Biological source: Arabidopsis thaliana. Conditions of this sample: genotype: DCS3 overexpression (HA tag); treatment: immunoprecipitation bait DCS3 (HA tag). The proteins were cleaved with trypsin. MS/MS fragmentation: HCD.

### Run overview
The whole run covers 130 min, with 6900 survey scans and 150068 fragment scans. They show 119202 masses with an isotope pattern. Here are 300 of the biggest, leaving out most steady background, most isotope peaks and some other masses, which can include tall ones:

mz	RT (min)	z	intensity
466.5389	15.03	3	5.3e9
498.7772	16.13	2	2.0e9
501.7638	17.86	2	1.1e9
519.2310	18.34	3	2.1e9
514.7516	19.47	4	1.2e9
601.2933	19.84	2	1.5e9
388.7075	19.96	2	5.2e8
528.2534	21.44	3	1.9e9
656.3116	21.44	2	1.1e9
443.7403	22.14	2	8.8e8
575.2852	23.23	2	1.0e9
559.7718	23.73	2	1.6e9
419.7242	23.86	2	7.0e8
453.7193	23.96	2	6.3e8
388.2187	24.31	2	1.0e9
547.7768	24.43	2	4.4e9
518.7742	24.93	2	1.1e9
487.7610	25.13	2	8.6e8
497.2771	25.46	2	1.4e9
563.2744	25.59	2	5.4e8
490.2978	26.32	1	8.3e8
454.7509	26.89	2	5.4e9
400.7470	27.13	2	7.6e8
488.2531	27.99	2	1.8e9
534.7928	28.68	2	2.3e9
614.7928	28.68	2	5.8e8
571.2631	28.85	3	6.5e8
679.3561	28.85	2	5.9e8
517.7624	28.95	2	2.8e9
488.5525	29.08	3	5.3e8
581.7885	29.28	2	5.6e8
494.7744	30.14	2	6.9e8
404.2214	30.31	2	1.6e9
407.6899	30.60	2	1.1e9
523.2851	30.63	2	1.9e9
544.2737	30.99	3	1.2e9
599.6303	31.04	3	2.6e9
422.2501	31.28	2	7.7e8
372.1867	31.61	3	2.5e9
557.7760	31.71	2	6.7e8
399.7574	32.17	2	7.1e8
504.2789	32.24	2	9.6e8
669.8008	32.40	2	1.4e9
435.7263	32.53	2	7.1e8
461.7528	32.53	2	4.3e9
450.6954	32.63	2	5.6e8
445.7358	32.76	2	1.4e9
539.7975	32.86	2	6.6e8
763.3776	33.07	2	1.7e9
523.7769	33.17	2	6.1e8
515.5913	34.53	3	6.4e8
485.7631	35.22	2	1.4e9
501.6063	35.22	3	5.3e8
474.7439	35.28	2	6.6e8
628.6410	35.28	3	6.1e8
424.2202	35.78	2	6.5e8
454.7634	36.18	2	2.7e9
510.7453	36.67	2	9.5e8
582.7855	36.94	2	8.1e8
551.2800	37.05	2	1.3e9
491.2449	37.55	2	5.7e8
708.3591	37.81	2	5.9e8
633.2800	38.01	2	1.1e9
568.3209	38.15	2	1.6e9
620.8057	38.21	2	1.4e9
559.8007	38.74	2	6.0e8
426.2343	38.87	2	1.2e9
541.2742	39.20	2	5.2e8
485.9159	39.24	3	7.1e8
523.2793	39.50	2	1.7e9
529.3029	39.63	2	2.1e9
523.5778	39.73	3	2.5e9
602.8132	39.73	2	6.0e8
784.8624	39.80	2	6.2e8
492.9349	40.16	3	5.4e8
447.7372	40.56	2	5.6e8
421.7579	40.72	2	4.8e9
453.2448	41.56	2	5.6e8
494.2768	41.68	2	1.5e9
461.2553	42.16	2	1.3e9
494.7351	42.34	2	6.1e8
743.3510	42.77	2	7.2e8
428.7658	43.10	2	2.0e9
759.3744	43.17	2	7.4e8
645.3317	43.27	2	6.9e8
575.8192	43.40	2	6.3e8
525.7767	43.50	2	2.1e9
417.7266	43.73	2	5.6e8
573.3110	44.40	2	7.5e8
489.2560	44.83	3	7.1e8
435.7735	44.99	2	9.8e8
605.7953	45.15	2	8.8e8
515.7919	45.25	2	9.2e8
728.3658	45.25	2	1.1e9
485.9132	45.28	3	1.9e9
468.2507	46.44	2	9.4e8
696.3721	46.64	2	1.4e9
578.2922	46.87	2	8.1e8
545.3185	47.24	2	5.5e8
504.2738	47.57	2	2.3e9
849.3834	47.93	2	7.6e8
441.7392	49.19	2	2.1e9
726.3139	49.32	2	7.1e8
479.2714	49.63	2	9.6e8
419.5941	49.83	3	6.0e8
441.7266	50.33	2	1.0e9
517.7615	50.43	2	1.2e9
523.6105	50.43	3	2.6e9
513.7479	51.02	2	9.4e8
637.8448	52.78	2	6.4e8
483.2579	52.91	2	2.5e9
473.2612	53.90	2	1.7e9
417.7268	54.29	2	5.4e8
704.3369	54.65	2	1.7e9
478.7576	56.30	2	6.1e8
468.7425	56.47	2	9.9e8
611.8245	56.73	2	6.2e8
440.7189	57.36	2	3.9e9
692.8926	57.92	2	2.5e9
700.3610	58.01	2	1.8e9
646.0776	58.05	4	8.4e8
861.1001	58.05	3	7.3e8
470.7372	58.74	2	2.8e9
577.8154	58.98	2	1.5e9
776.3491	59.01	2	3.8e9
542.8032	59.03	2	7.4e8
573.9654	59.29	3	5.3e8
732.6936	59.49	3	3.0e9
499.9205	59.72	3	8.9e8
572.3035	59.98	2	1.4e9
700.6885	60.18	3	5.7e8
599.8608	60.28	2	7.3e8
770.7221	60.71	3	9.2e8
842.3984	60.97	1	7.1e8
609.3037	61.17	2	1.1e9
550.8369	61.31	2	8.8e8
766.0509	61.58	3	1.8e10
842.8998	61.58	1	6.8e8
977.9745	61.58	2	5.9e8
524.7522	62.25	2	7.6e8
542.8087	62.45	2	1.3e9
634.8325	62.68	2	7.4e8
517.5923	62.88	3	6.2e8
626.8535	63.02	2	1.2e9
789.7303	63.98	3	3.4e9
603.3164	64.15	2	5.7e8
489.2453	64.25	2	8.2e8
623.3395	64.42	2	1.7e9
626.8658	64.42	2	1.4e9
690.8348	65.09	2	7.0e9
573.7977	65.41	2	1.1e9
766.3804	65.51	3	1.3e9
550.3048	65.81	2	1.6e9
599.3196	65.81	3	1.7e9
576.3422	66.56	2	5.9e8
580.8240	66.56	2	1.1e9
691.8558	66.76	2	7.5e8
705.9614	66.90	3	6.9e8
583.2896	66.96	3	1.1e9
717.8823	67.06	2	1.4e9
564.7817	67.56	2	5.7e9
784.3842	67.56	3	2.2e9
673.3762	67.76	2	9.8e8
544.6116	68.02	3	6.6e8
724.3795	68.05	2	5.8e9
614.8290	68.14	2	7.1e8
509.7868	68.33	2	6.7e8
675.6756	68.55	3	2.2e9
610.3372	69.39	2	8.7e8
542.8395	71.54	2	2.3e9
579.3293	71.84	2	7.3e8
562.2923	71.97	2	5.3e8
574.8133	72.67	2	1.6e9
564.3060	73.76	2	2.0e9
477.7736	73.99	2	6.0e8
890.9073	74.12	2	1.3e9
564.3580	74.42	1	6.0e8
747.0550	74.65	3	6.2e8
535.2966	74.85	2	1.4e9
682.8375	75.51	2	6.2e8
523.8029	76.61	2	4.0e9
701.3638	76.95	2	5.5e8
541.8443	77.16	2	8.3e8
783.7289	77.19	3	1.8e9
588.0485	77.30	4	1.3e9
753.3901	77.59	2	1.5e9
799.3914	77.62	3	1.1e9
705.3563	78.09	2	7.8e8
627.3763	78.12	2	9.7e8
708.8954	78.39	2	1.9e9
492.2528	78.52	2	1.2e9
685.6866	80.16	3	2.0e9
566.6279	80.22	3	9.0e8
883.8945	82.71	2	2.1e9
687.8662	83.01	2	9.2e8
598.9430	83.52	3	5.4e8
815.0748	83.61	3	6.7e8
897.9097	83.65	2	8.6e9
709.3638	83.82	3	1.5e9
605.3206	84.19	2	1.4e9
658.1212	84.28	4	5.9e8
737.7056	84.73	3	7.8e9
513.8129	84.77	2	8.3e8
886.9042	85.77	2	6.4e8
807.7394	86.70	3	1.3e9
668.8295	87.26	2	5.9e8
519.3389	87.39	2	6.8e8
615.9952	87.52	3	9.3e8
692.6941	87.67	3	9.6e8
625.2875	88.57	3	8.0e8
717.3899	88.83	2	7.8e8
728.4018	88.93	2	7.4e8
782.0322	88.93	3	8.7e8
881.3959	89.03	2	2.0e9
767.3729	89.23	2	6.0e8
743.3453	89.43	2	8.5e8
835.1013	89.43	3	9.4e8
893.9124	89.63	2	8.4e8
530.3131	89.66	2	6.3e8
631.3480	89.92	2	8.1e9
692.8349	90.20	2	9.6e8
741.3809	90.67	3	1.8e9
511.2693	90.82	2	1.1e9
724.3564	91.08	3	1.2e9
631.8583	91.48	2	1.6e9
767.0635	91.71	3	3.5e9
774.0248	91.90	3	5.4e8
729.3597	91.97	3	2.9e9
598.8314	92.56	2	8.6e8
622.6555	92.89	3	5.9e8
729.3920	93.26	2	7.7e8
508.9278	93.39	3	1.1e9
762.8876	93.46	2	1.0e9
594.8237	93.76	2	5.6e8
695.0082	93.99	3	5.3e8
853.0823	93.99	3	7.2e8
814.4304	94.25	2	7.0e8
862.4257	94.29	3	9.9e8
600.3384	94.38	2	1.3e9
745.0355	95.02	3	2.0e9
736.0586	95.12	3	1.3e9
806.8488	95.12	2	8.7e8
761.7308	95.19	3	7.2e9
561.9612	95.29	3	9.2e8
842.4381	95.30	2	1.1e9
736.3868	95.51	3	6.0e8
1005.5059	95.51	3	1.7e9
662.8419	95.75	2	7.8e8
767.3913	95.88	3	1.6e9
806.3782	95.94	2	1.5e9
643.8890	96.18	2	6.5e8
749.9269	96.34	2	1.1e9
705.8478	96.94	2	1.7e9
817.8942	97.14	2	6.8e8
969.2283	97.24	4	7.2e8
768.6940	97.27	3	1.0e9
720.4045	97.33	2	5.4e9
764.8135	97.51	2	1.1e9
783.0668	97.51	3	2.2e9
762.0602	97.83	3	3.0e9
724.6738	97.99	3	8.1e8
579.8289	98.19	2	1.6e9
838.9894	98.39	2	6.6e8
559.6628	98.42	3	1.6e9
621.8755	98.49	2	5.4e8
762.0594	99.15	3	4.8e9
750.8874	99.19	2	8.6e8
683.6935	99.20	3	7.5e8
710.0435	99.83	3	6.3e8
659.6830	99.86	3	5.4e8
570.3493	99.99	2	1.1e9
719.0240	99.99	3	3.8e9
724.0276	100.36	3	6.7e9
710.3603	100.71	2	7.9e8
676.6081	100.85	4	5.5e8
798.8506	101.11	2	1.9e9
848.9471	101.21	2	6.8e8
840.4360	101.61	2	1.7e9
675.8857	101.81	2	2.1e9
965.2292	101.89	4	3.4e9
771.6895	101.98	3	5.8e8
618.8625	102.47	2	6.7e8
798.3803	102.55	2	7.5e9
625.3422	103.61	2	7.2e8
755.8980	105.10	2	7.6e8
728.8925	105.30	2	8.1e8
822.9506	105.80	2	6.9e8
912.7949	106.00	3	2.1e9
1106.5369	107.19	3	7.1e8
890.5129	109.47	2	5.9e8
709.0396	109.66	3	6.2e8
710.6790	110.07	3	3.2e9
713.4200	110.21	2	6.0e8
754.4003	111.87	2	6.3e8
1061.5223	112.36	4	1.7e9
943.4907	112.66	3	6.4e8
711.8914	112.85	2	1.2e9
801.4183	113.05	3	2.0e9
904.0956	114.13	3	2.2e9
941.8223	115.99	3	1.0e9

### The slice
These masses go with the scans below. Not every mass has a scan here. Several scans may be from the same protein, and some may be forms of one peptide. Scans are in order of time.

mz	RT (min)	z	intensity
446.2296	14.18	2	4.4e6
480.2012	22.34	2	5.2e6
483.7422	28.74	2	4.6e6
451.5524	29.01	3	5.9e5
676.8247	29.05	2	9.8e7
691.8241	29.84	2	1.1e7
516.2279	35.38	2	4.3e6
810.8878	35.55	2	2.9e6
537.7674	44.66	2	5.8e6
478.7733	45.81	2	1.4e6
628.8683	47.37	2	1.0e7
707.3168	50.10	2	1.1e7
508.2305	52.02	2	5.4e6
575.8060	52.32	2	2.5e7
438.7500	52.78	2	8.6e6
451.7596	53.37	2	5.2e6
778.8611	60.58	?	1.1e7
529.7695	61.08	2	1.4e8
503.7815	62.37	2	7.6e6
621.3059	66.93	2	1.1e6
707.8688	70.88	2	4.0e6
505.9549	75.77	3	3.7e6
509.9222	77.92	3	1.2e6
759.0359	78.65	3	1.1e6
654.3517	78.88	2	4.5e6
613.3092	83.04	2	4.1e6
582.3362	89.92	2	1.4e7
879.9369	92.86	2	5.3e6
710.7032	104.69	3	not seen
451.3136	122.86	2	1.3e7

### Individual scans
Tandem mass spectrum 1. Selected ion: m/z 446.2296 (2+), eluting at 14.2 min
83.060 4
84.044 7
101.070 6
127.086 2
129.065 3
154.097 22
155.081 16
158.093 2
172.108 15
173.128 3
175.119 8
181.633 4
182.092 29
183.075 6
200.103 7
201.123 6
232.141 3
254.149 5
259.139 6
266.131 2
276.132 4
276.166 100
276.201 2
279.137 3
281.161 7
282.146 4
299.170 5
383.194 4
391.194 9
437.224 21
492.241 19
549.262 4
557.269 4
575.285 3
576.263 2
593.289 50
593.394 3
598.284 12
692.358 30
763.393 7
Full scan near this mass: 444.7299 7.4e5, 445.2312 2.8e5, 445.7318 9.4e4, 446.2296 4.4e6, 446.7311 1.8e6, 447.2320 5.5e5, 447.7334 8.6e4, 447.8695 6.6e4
Matches:
1. QAVTTDTR 0.99
Fragment annotation:
y1	175.119
y2	276.166
y3	391.194
y4	492.241
y5	593.289
y6	692.358
y7	763.393
b2	200.103
b3	299.170
y1-NH3	158.093
y2-NH3	259.139
y5-NH3	576.263
b2-H2O	182.092
b2-NH3	183.075
b3-H2O	281.161
b3-NH3	282.146
b4-NH3	383.194
b6-H2O	598.284
a1	101.070
a2	172.108
prec-H2O++	437.224
int VT-CO	173.128
int VT	201.123
imm. Q-NH3	84.044

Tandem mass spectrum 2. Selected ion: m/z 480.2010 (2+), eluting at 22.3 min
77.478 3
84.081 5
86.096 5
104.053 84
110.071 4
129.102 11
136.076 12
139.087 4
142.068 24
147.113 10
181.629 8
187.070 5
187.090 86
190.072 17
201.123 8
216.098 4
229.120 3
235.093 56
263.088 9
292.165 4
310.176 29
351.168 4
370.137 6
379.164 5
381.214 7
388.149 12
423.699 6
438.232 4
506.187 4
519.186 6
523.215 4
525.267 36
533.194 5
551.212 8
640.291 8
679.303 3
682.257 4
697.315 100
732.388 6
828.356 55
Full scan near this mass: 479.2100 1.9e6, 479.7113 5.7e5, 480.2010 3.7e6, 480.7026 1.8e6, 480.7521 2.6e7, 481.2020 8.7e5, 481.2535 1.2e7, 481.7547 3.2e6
Matches:
1. MMGDSGAYK 0.99
Fragment annotation:
y1	147.113
y2	310.176
y3	381.214
y4	438.232
y5	525.267
y6	640.291
y7	697.315
y8	828.356
b2	263.088
y1-H2O	129.102
y2-H2O	292.165
y7-H2O	679.303
a2	235.093
int SGA	216.098
int SGAY	379.164
imm. K-NH3	84.081
imm. M	104.053
imm. Y	136.076

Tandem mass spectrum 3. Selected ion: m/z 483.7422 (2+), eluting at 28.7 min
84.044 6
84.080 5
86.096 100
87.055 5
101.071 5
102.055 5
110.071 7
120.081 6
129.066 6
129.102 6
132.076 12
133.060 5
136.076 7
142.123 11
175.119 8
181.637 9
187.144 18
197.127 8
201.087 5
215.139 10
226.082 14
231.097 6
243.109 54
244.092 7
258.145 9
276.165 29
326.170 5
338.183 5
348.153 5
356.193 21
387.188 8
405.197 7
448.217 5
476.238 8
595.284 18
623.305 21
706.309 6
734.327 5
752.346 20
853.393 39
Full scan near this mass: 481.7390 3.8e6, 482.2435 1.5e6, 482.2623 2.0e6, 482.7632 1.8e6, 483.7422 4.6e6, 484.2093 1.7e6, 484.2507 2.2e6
Matches:
1. ITEFAEEK 0.99
Fragment annotation:
y3	405.197
y4	476.238
y5	623.305
y6	752.346
y7	853.393
b2	215.139
y1-H2O	129.102
y2-H2O	258.145
y3-H2O	387.188
y6-H2O	734.327
b2-H2O	197.127
b3-H2O	326.170
a2	187.144
int AE	201.087
int TE	231.097
int EFA	348.153
imm. E-H2O	84.044
imm. K-NH3	84.080
imm. L/I	86.096
imm. E	102.055
imm. F	120.081

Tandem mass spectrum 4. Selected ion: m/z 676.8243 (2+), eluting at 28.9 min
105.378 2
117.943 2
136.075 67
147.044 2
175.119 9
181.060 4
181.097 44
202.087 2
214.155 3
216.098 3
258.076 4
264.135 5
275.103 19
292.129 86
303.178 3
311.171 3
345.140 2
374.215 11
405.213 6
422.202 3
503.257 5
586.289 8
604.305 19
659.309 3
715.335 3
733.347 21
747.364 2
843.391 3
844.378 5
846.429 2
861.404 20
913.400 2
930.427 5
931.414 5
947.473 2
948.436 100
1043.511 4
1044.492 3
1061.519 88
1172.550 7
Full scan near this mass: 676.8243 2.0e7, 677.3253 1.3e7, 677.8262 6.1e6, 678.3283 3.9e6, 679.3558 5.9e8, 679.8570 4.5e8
Matches:
1. YQISQETEAQR 0.99
Fragment annotation:
y1	175.119
y2	303.178
y3	374.215
y4	503.257
y5	604.305
y6	733.347
y7	861.404
y8	948.436
y9	1061.519
b2	292.129
b3	405.213
y5-H2O	586.289
y6-H2O	715.335
y7-H2O	843.391
y7-NH3	844.378
y7-H2O++	422.202
y8-H2O	930.427
y8-NH3	931.414
y9-H2O	1043.511
y9-NH3	1044.492
y10-NH3	1172.550
b2-NH3	275.103
a2	264.135
int SQ	216.098
int SQE	345.140
imm. Y	136.075

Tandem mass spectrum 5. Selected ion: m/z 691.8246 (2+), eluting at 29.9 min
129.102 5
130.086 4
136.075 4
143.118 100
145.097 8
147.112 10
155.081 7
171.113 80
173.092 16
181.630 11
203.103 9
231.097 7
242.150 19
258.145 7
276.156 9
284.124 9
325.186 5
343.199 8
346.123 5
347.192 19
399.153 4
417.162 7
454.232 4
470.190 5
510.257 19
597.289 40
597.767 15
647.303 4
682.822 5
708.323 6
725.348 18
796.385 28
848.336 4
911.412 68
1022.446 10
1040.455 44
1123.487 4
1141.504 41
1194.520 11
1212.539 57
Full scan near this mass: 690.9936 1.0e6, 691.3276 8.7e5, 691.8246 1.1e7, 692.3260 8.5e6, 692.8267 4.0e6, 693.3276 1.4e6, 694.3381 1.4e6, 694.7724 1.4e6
Matches:
1. AVATEDAQSYAEK 0.99
Fragment annotation:
y1	147.112
y2	276.156
y3	347.192
y4	510.257
y5	597.289
y6	725.348
y7	796.385
y8	911.412
y9	1040.455
y10	1141.504
y11	1212.539
b2	171.113
b3	242.150
b4	343.199
y1-H2O	129.102
y1-NH3	130.086
y2-H2O	258.145
y6-NH3	708.323
y9-H2O	1022.446
y10-H2O	1123.487
y11-H2O	1194.520
y11-H2O++	597.767
y12-H2O++	647.303
b4-H2O	325.186
b5-H2O	454.232
a2	143.118
prec-H2O++	682.822
int AT-CO	145.097
int AT-H2O	155.081
int AT	173.092
int TE-CO	203.103
int TE	231.097
int TED	346.123
int ATED	417.162
imm. Y	136.075

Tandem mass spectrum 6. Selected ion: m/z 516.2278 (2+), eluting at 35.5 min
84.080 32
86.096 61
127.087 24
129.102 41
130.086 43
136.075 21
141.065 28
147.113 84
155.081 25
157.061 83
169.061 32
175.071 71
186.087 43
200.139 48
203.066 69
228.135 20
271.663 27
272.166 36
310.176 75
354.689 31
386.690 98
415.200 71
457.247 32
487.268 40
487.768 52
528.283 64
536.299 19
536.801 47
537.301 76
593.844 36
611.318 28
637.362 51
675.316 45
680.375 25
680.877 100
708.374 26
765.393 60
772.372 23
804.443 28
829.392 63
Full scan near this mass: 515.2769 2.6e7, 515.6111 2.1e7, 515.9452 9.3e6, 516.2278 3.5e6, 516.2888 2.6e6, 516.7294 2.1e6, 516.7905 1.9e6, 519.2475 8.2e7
Matches:
1. SDGPM[Oxidation]AFYK 0.99
Fragment annotation:
y1	147.113
y2	310.176
y3	457.247
y4	528.283
y5	675.316
y6	772.372
y6++	386.690
y7	829.392
y7++	415.200
b2	203.066
y1-H2O	129.102
y1-NH3	130.086
y5-CH4SO	611.318
y6-CH4SO	708.374
y6-CH4SO++	354.689
y7-CH4SO	765.393
a2	175.071
int GP-CO	127.087
int GP	155.081
imm. K-NH3	84.080
imm. Y	136.075

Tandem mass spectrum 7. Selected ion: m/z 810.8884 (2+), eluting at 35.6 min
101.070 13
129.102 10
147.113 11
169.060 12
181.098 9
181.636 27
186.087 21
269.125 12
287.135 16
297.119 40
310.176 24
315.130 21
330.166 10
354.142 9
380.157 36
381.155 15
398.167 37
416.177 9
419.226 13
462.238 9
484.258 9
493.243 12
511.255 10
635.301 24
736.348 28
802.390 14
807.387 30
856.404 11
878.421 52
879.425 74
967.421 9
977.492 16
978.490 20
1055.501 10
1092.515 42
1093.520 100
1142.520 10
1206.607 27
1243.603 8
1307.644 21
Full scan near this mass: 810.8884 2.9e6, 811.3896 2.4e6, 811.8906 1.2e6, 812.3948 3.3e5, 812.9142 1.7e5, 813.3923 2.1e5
Matches:
1. EGQTIDVAATSESNAK 0.99
Fragment annotation:
y1	147.113
y4	419.226
y6	635.301
y7	736.348
y8	807.387
y9	878.421
y10	977.492
y11	1092.515
b3	315.130
b4	416.177
y1-H2O	129.102
b2-H2O	169.060
b3-H2O	297.119
b4-H2O	398.167
b5-H2O	511.255
b11-H2O	1055.501
a3	287.135
int GQ	186.087
int TID	330.166
imm. Q	101.070

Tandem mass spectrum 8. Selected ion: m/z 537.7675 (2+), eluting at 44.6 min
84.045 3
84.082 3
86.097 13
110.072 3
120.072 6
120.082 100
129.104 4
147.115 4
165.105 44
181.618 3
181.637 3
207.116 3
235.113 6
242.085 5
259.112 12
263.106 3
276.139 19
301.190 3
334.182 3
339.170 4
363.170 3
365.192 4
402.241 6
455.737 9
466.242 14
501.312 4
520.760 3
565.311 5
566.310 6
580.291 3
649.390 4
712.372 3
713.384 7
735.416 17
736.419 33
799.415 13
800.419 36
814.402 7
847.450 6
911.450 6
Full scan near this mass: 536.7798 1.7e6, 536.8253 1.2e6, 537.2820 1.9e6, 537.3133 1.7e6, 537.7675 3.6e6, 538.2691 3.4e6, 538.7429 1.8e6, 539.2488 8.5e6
Matches:
1. FQSFVTM[Oxidation]AK 0.99
Fragment annotation:
y1	147.115
y3	365.192
y4	466.242
y5	565.311
y6	712.372
y7	799.415
b2	276.139
b3	363.170
y1-H2O	129.104
y3-CH4SO	301.190
y4-CH4SO	402.241
y5-CH4SO	501.312
y7-CH4SO	735.416
b2-NH3	259.112
int SF-CO	207.116
int SF	235.113
int SFV	334.182
imm. Q-NH3	84.045
imm. K-NH3	84.082
imm. F	120.082

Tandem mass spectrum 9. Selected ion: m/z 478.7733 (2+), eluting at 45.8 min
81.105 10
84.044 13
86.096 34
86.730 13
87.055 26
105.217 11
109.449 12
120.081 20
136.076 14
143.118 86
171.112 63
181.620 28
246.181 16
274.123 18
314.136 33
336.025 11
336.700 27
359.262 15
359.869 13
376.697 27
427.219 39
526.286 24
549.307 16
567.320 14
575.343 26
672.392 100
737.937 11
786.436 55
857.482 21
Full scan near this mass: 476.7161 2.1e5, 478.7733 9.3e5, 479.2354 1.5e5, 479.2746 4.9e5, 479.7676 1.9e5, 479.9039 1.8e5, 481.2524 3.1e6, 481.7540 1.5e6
Matches:
1. VANPTDLVK 0.99
Fragment annotation:
y2	246.181
y3	359.262
y5	575.343
y6	672.392
y6++	336.700
y7	786.436
b2	171.112
a2	143.118
int PTD	314.136
int PTDL	427.219
int PTDLV	526.286
imm. L/I	86.096
imm. N	87.055

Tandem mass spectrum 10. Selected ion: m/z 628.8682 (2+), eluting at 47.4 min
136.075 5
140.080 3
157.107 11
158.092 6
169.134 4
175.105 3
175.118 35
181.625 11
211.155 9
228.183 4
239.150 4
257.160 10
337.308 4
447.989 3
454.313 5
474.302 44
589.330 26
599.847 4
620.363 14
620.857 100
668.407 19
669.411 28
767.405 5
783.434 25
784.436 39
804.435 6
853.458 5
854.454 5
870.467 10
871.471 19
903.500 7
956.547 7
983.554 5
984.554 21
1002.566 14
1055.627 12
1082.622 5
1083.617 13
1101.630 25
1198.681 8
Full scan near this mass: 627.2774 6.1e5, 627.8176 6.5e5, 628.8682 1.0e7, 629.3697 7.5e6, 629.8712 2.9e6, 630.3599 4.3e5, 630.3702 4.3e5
Matches:
1. RVVVVDDSIVR 0.99
Fragment annotation:
y1	175.118
y4	474.302
y5	589.330
b4	454.313
b6	668.407
b7	783.434
b8	870.467
b9	983.554
b10	1082.622
y1-H2O	157.107
y1-NH3	158.092
y2-NH3	257.160
b2-NH3	239.150
a2	228.183

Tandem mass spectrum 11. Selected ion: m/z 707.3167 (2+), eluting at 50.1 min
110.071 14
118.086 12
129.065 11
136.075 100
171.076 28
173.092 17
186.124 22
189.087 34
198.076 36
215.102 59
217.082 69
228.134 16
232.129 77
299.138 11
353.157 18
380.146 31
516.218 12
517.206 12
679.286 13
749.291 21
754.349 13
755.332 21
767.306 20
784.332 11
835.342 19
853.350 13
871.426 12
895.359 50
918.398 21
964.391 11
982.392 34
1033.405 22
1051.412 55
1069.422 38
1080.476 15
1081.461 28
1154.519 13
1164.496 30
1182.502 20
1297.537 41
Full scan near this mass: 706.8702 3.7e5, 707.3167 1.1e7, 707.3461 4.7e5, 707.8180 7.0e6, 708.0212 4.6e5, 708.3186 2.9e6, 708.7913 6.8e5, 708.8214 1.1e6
Matches:
1. TDYYSHQSSLNV 0.99
Fragment annotation:
y1	118.086
y2	232.129
y8	871.426
b2	217.082
b3	380.146
b6	767.306
b7	895.359
b8	982.392
b9	1069.422
b10	1182.502
y2-NH3	215.102
b6-H2O	749.291
b8-H2O	964.391
b9-H2O	1051.412
b10-H2O	1164.496
a2	189.087
int LN	228.134
int SHQ	353.157
int YSHQ	516.218
imm. H	110.071
imm. Y	136.075

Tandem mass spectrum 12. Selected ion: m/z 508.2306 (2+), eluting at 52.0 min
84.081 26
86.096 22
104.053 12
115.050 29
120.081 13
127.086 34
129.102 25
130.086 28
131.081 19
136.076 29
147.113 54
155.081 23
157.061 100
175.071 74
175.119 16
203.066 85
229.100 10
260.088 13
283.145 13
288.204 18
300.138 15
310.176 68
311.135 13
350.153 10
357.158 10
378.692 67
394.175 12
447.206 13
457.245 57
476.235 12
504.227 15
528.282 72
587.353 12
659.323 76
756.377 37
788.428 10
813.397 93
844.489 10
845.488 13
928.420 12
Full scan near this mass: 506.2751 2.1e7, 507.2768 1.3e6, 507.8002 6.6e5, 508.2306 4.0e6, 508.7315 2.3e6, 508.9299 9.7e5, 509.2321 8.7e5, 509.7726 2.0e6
Against scan 6, this peptide measures about 15.99 Da lighter. Recurring here: scan 6's b2, y1, y2, y3 and y4. Moved by the same mass, divided by the ion's charge: scan 6's y5 to 659.323, y6 to 756.377, y6++ to 378.692, y7 to 813.397.
Matches:
1. SDGPMAFYK 0.99
Fragment annotation:
y1	147.113
y2	310.176
y3	457.245
y4	528.282
y5	659.323
y6	756.377
y6++	378.692
y7	813.397
y8	928.420
b2	203.066
b3	260.088
y1-H2O	129.102
y1-NH3	130.086
a2	175.071
int GP-CO	127.086
int GP	155.081
int PM	229.100
int PMA	300.138
int MAF	350.153
int GPMA	357.158
int PMAF	447.206
imm. K-NH3	84.081
imm. M	104.053
imm. F	120.081
imm. Y	136.076

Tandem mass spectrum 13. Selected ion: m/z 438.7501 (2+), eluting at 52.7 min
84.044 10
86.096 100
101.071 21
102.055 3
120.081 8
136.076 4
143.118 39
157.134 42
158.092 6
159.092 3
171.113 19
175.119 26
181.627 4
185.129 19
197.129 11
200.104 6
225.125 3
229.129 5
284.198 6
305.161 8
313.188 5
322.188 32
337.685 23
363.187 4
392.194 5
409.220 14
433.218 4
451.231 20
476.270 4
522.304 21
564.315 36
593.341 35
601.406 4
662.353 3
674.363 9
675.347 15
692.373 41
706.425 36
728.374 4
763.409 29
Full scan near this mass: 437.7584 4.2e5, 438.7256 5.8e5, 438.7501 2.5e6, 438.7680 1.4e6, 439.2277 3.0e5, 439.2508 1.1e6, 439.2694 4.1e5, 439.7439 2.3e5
Matches: no peptide assigned

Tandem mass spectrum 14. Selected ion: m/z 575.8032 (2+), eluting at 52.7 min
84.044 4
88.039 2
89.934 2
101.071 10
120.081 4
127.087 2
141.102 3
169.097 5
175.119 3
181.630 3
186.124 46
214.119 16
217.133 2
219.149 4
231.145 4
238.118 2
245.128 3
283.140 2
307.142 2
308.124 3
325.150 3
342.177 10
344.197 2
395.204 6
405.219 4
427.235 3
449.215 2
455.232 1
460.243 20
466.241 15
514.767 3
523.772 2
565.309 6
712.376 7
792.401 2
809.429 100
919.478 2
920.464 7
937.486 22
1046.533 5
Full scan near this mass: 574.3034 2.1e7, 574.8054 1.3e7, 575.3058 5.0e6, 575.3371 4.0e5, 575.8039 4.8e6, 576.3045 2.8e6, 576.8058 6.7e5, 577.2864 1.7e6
Matches:
1. NVQPFVAGYR 0.99
Fragment annotation:
y1	175.119
y3	395.204
y4	466.241
y5	565.309
y6	712.376
y7	809.429
y7++	405.219
y8	937.486
b2	214.119
b3	342.177
y4-NH3	449.215
y7-NH3	792.401
y8-NH3	920.464
b3-NH3	325.150
a2	186.124
int PF-CO	217.133
int PF	245.128
int PFV	344.197
imm. Q-NH3	84.044
imm. Q	101.071
imm. F	120.081

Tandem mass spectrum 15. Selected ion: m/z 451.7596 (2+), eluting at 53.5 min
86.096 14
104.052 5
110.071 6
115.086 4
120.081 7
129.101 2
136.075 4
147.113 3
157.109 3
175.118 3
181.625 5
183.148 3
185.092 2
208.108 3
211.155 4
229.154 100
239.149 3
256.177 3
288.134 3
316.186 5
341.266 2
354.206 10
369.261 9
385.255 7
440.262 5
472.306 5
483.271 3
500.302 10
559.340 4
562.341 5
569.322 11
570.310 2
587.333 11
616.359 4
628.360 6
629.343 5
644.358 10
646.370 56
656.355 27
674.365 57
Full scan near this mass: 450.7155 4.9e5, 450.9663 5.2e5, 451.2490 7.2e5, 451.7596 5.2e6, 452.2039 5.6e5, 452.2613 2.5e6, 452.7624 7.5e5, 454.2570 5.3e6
Matches:
1. RVIMSSPL 0.98
Fragment annotation:
y2	229.154
y3	316.186
b2	256.177
b3	369.261
b4	500.302
b5	587.333
b6	674.365
b2-NH3	239.149
b4-NH3	483.271
b5-H2O	569.322
b5-NH3	570.310
b6-H2O	656.355
a3	341.266
a4	472.306
a5	559.340
a6	646.370
int SP	185.092
imm. L/I	86.096
imm. M	104.052

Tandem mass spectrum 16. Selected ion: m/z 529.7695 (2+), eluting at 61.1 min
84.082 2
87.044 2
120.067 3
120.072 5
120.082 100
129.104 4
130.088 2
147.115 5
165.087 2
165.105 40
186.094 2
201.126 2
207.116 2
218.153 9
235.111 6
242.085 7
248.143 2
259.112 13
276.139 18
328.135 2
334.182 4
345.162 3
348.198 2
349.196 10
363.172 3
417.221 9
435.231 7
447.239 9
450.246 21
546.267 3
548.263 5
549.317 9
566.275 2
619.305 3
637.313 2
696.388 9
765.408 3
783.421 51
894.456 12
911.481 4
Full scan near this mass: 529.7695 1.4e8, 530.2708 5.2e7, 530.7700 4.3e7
Against scan 8, the neutral mass is about 16.00 Da lighter. Recurring here: scan 8's b2, b3 and y1. Shifted by that mass: that scan's y3 to 349.196, y4 to 450.246, y5 to 549.317, y6 to 696.388, y7 to 783.421.
Matches:
1. FQSFVTMAK 0.99
Fragment annotation:
y1	147.115
y2	218.153
y3	349.196
y4	450.246
y5	549.317
y6	696.388
y7	783.421
y8	911.481
b2	276.139
b3	363.172
y1-H2O	129.104
y1-NH3	130.088
y2-NH3	201.126
y7-H2O	765.408
y8-NH3	894.456
y8-H2O++	447.239
b2-NH3	259.112
b3-H2O	345.162
a2	248.143
int SF-CO	207.116
int SF	235.111
int SFV	334.182
int FVT	348.198
int SFVT	435.231
imm. K-NH3	84.082
imm. F	120.082

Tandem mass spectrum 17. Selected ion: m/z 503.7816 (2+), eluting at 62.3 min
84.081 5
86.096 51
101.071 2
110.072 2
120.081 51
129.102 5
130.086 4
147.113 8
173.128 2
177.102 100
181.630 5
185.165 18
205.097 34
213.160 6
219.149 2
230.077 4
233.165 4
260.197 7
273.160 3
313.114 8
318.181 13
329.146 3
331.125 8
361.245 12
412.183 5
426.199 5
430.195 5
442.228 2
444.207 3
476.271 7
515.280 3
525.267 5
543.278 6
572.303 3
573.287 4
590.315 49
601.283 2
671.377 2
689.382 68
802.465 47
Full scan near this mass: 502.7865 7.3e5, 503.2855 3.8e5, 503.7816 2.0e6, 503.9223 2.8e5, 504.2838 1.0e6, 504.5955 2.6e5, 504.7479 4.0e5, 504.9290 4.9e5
Matches:
1. GFLVNDTLK 0.99
Fragment annotation:
y1	147.113
y2	260.197
y3	361.245
y4	476.271
y5	590.315
y6	689.382
y7	802.465
b2	205.097
b3	318.181
y1-H2O	129.102
y1-NH3	130.086
y5-H2O	572.303
y5-NH3	573.287
y6-H2O	671.377
a2	177.102
int LV-CO	185.165
int LV	213.160
int ND	230.077
int NDT-H2O	313.114
int VND	329.146
int NDT	331.125
int VNDT	430.195
int LVND	442.228
int NDTL	444.207
imm. K-NH3	84.081
imm. L/I	86.096
imm. F	120.081

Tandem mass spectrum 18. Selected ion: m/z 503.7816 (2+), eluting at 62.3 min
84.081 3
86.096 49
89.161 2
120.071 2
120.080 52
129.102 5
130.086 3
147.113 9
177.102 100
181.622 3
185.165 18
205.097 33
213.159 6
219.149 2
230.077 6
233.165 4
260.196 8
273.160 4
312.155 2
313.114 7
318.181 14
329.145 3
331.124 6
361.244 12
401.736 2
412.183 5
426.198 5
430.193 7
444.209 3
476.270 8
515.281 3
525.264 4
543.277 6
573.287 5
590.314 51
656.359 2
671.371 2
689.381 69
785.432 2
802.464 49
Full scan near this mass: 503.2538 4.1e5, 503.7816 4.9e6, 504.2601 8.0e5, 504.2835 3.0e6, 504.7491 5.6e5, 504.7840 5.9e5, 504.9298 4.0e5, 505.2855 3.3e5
The same precursor as scan 17 and at about the same time. Shared peaks include that scan's b3, y1, y2, y3, y4, y5, y6 and y7.
Matches:
1. GFLVNDTLK 0.99
Fragment annotation:
y1	147.113
y2	260.196
y3	361.244
y4	476.270
y5	590.314
y6	689.381
y7	802.464
y7++	401.736
b2	205.097
b3	318.181
y1-H2O	129.102
y1-NH3	130.086
y5-NH3	573.287
y6-H2O	671.371
y7-NH3	785.432
a2	177.102
int LV-CO	185.165
int LV	213.159
int ND	230.077
int NDT-H2O	313.114
int VND	329.145
int NDT	331.124
int VNDT	430.193
int NDTL	444.209
imm. K-NH3	84.081
imm. L/I	86.096
imm. F	120.080

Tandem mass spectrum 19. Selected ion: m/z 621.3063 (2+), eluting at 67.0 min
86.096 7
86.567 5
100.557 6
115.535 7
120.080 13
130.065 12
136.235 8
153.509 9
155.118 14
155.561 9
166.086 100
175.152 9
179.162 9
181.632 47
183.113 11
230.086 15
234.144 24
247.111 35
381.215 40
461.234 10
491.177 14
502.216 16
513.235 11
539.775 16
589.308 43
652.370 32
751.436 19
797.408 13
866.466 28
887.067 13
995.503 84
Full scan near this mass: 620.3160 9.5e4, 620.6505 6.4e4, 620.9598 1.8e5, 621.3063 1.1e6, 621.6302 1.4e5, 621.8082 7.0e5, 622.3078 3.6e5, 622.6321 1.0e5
Matches:
1. VM[Oxidation]EDVSAIFSK 0.99
Fragment annotation:
y2	234.144
y3	381.215
y6	652.370
y7	751.436
y8	866.466
y9	995.503
b2	247.111
b4	491.177
b2-CH4SO	183.113
b8-CH4SO	797.408
prec-CH4SO++	589.308
imm. L/I	86.096
imm. F	120.080

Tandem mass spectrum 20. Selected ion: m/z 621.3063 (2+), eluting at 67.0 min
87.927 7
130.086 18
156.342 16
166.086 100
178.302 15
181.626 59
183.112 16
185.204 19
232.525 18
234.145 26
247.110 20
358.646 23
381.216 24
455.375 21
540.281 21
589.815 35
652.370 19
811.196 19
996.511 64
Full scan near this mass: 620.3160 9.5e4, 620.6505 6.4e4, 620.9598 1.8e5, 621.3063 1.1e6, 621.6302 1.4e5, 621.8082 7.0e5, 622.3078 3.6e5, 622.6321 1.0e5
Same precursor as scan 19 and at about the same time. The peaks in common include that scan's b2, y2, y3 and y6.
Matches:
1. VM[Oxidation]EDVSAIFSK 0.90
Fragment annotation:
y2	234.145
y3	381.216
y6	652.370
b2	247.110
y1-NH3	130.086
b2-CH4SO	183.112

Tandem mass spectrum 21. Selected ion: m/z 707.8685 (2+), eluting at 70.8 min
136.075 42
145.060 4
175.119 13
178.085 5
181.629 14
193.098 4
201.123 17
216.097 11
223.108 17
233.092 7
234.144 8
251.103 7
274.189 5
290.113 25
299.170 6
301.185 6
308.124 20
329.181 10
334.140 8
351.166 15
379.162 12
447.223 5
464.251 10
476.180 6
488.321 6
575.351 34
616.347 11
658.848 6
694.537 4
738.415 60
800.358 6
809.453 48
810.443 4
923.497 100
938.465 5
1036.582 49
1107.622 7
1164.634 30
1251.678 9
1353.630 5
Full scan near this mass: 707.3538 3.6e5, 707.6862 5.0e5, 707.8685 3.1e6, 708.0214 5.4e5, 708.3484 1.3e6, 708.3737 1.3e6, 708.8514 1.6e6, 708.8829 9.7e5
Matches:
1. YSGALNAYSTIVR 0.99
Fragment annotation:
y1	175.119
y2	274.189
y4	488.321
y5	575.351
y6	738.415
y7	809.453
y8	923.497
y9	1036.582
y10	1107.622
y11	1164.634
y12	1251.678
b2	251.103
b3	308.124
b4	379.162
b2-H2O	233.092
b3-H2O	290.113
a2	223.108
a4	351.166
int SG	145.060
int SGA	216.097
int ALN	299.170
int SGAL	329.181
imm. Y	136.075

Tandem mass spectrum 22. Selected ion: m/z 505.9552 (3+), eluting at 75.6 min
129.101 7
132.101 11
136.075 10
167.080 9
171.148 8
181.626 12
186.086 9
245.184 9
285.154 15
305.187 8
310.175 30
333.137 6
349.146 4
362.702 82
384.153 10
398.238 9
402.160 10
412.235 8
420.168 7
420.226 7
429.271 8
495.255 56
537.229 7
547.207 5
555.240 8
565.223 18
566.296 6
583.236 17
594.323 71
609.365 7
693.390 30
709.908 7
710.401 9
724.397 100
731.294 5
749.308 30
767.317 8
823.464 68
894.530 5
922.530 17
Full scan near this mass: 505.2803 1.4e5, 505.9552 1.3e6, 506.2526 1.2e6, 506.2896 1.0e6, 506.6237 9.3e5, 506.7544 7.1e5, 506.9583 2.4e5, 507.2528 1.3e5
Matches:
1. PLRLEDVVVGQYK 0.99
Fragment annotation:
y2	310.175
y4	495.255
y5	594.323
y6	693.390
y12++	709.908
b5	609.365
b5++	305.187
b6	724.397
b6++	362.702
b7	823.464
b7++	412.235
b8	922.530
y1-H2O	129.101
y3-H2O	420.226
int GQ	186.086
int VGQ	285.154
imm. Y	136.075

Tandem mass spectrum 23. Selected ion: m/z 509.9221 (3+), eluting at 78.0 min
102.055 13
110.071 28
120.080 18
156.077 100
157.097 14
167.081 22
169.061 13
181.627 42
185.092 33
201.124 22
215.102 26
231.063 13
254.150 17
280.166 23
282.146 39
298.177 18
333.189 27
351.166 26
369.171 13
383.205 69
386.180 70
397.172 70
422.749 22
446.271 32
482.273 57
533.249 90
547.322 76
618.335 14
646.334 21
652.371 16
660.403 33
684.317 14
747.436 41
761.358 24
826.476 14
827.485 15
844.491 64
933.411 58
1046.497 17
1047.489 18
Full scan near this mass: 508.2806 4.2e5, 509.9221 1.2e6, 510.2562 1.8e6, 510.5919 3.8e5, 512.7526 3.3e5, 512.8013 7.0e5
Matches:
1. RGGDFIDDGLVGGIH 0.99
Fragment annotation:
y1	156.077
y4	383.205
y5	482.273
y7	652.371
b4	386.180
b5	533.249
b6	646.334
b7	761.358
b9	933.411
b10	1046.497
a6	618.335
int VG	157.097
int DD	231.063
imm. H	110.071
imm. F	120.080

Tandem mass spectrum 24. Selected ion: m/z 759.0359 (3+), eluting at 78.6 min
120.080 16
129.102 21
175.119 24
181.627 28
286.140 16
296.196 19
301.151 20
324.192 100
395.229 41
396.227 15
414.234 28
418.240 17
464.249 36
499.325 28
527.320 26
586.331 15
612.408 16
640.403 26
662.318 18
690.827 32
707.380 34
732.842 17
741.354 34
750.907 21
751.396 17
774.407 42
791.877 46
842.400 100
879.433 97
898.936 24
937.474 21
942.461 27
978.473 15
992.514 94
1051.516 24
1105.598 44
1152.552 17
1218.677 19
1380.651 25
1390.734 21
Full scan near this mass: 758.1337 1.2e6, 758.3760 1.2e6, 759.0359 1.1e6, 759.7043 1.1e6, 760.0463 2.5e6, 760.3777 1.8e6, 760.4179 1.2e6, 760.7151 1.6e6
Matches: unassigned
Some peaks fit a peptide that may have been co-isolated: KGDLLLGDVAFQSR/2 at m/z 759.92, with y1 175.119, b3 301.151, b4 414.234, b5 527.320, b6 640.403, y6 707.380, y8 879.433, y9 992.514, y10 1105.598, y11 1218.677, y13 1390.734

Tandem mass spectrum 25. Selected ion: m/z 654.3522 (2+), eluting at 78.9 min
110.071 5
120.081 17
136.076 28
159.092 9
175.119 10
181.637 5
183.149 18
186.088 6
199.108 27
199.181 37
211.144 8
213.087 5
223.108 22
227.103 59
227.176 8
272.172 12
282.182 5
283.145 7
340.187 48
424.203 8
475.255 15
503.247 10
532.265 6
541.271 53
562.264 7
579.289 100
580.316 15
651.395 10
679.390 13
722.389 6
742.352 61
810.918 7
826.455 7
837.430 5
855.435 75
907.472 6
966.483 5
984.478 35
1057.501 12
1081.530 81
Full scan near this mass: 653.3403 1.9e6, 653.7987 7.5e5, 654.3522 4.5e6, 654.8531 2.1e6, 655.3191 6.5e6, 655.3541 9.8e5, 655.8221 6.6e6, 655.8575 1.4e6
Matches:
1. IIPELYPYGSR 0.99
Fragment annotation:
y1	175.119
y5	579.289
y6	742.352
y7	855.435
y8	984.478
y9	1081.530
y9++	541.271
b2	227.176
y5-NH3	562.264
y7-H2O	837.430
y9-H2O++	532.265
a2	199.181
int IP-CO	183.149
int PE-CO	199.108
int IP	211.144
int PE	227.103
int IPE	340.187
int PELY	503.247
imm. Y	136.076

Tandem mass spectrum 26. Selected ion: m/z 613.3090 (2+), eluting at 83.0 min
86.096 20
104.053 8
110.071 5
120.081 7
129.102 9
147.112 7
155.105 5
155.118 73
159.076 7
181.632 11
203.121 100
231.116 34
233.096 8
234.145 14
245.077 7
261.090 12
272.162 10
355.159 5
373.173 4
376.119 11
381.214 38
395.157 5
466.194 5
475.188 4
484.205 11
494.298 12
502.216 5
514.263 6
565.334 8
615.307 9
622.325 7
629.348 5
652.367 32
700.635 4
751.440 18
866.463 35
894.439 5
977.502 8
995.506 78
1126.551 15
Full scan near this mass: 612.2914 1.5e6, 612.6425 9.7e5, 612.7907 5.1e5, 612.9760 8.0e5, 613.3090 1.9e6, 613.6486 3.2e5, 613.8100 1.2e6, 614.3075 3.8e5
Relative to scan 19, this peptide measures about 15.99 Da lighter. Shared peaks include scan 19's y2, y3, y6, y7, y8 and y9. Shifted by that mass: that scan's b2 to 231.116, b4 to 475.188.
Matches:
1. VMEDVSAIFSK 0.99
Fragment annotation:
y1	147.112
y2	234.145
y3	381.214
y4	494.298
y5	565.334
y6	652.367
y7	751.440
y8	866.463
y9	995.506
y10	1126.551
b2	231.116
b4	475.188
y1-H2O	129.102
y9-H2O	977.502
a2	203.121
int SA	159.076
int ME-CO	233.096
int ED	245.077
int ME	261.090
int SAI	272.162
int DVSA	373.173
int MED	376.119
imm. L/I	86.096
imm. M	104.053
imm. F	120.081

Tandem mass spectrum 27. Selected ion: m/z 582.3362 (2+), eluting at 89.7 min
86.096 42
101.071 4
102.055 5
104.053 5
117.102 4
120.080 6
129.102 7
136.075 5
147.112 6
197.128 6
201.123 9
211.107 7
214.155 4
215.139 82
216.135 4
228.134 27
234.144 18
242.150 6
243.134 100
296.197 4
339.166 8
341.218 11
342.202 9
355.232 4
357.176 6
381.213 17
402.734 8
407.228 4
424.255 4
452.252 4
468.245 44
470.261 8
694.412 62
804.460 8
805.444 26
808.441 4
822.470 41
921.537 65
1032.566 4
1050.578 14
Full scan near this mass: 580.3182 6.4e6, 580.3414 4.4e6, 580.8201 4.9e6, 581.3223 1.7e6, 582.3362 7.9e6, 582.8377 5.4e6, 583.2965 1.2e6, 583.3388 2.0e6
Matches:
1. LEVQILSFSK 0.99
Fragment annotation:
y1	147.112
y2	234.144
y3	381.213
y4	468.245
y6	694.412
y7	822.470
y8	921.537
y9	1050.578
b2	243.134
b3	342.202
b4	470.261
y1-H2O	129.102
y2-H2O	216.135
y7-H2O	804.460
y7-NH3	805.444
y7-H2O++	402.734
y9-H2O	1032.566
b4-H2O	452.252
a2	215.139
int LS	201.123
int QI-CO	214.155
int VQ	228.134
int QI	242.150
int EVQ-H2O	339.166
int VQI	341.218
int QIL	355.232
int EVQ	357.176
imm. L/I	86.096
imm. Q	101.071
imm. E	102.055
imm. F	120.080

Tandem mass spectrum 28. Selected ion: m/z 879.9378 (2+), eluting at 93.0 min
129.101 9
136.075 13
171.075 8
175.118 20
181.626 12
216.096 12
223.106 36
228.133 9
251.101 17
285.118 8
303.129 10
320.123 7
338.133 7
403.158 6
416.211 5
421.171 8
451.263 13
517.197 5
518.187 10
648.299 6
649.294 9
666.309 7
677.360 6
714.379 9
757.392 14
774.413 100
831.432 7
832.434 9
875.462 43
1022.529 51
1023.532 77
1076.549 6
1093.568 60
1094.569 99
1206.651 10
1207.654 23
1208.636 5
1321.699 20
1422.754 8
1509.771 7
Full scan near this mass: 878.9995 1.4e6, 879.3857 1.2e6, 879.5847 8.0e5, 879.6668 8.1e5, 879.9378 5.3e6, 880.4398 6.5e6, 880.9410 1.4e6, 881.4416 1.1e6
Matches:
1. SYSTNLAFTPPEYLR 0.99
Fragment annotation:
y1	175.118
y3	451.263
y5	677.360
y6	774.413
y7	875.462
y8	1022.529
y9	1093.568
y10	1206.651
b2	251.101
b3	338.133
b6	666.309
y6-NH3	757.392
y9-NH3	1076.549
b3-H2O	320.123
b4-H2O	421.171
b6-H2O	648.299
a2	223.106
int TN	216.096
int NL	228.133
int STN-H2O	285.118
int STN	303.129
int STNL	416.211
imm. Y	136.075

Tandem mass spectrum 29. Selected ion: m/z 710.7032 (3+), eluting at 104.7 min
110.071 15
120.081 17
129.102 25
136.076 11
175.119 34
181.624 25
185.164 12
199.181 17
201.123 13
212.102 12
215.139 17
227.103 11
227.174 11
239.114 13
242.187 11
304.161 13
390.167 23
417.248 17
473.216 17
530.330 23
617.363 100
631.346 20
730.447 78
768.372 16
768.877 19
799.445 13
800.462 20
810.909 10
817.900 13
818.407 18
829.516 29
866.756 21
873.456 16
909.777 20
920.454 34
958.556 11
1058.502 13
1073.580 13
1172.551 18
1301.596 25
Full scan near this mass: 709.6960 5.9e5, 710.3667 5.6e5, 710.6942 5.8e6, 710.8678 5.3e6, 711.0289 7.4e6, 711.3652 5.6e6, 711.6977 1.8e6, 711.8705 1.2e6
Matches:
1. KLPEYPAEEDEVLSLLER 0.99
Fragment annotation:
y1	175.119
y2	304.161
y3	417.248
y4	530.330
y5	617.363
y6	730.447
y7	829.516
y8	958.556
y9	1073.580
b2	242.187
b5	631.346
b7	799.445
b10	1172.551
b11	1301.596
int LL-CO	199.181
int LS	201.123
int PE	227.103
int LL	227.174
int PEY	390.167
imm. Y	136.076

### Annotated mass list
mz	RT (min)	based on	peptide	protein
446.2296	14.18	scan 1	QAVTTDTR	MATH domain-containing protein (A0A654EPE4)
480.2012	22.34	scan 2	MMGDSGAYK	PUMP1
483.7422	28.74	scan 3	ITEFAEEK	NDB2 (or a close relative)
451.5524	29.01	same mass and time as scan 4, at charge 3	YQISQETEAQR	MATH domain-containing protein (A0A654EPE4)
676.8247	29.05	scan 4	YQISQETEAQR	MATH domain-containing protein (A0A654EPE4)
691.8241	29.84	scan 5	AVATEDAQSYAEK	RABA2A
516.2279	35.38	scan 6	SDGPM[Oxidation]AFYK	PUMP1
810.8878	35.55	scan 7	EGQTIDVAATSESNAK	RABA2A
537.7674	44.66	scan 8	FQSFVTM[Oxidation]AK	MATH domain-containing protein (A0A654EPE4)
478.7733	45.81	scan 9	VANPTDLVK	PUMP1 (or a close relative)
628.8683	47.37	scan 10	RVVVVDDSIVR	ASE2 (or a close relative)
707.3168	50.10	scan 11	TDYYSHQSSLNV	MATH domain-containing protein (A0A654EPE4)
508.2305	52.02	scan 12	SDGPMAFYK	PUMP1
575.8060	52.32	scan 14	NVQPFVAGYR	ASE2 (or a close relative)
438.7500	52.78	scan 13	unassigned	-
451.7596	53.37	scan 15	RVIMSSPL	RPL26A (or a close relative)
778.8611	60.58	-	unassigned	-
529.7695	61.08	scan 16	FQSFVTMAK	MATH domain-containing protein (A0A654EPE4)
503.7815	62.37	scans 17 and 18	GFLVNDTLK	MATH domain-containing protein (A0A654EPE4)
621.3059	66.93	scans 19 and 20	VM[Oxidation]EDVSAIFSK	NDB2
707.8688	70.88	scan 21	YSGALNAYSTIVR	PUMP1
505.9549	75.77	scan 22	PLRLEDVVVGQYK	G6PD1
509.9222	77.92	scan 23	RGGDFIDDGLVGGIH	ASE2
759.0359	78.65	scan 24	unassigned	-
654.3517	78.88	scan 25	IIPELYPYGSR	G6PD1
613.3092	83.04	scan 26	VMEDVSAIFSK	NDB2
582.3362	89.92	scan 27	LEVQILSFSK	MATH domain-containing protein (A0A654EPE4)
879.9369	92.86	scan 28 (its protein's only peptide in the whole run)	SYSTNLAFTPPEYLR	BSK7 (or a close relative) (rests on one peptide)
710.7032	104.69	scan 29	KLPEYPAEEDEVLSLLER	RH10
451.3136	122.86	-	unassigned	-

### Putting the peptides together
- Scans 1, 4, 8, 11, 16, 17, 18 and 27: 6 peptides of MATH domain-containing protein (At1g58270, A0A654EPE4). These scans cover residues 83-90, 101-109, 182-192 and 360-390 of its 396 residues.
- Scans 2, 6, 9, 12 and 21: 4 peptides of Mitochondrial uncoupling protein 1 (PUMP1, O81845). These scans cover residues 131-139, 156-168, 242-250 and 262-270 of its 306 residues. 1 of the peptides could also come from a close relative.
- Scans 3, 19, 20 and 26: 2 peptides of External alternative NAD(P)H-ubiquinone oxidoreductase B2, mitochondrial (NDB2, Q94BV7). These scans cover residues 279-286 and 380-390 of its 582 residues. 1 of the peptides could also come from a close relative.
- Scans 5 and 7: 2 peptides of Ras-related protein RABA2a (RABA2A, O04486). These scans cover residues 134-146 and 195-210 of its 217 residues.
- Scans 10, 14 and 23: 3 peptides of Amidophosphoribosyltransferase 2, chloroplastic (ASE2, Q9STG9). These scans cover residues 170-179, 427-437 and 539-553 of its 561 residues. 2 of the peptides could also come from a close relative.
- Scans 22 and 25: 2 peptides of Glucose-6-phosphate 1-dehydrogenase 1, chloroplastic (G6PD1, Q43727). These scans cover residues 360-372 and 544-554 of its 576 residues.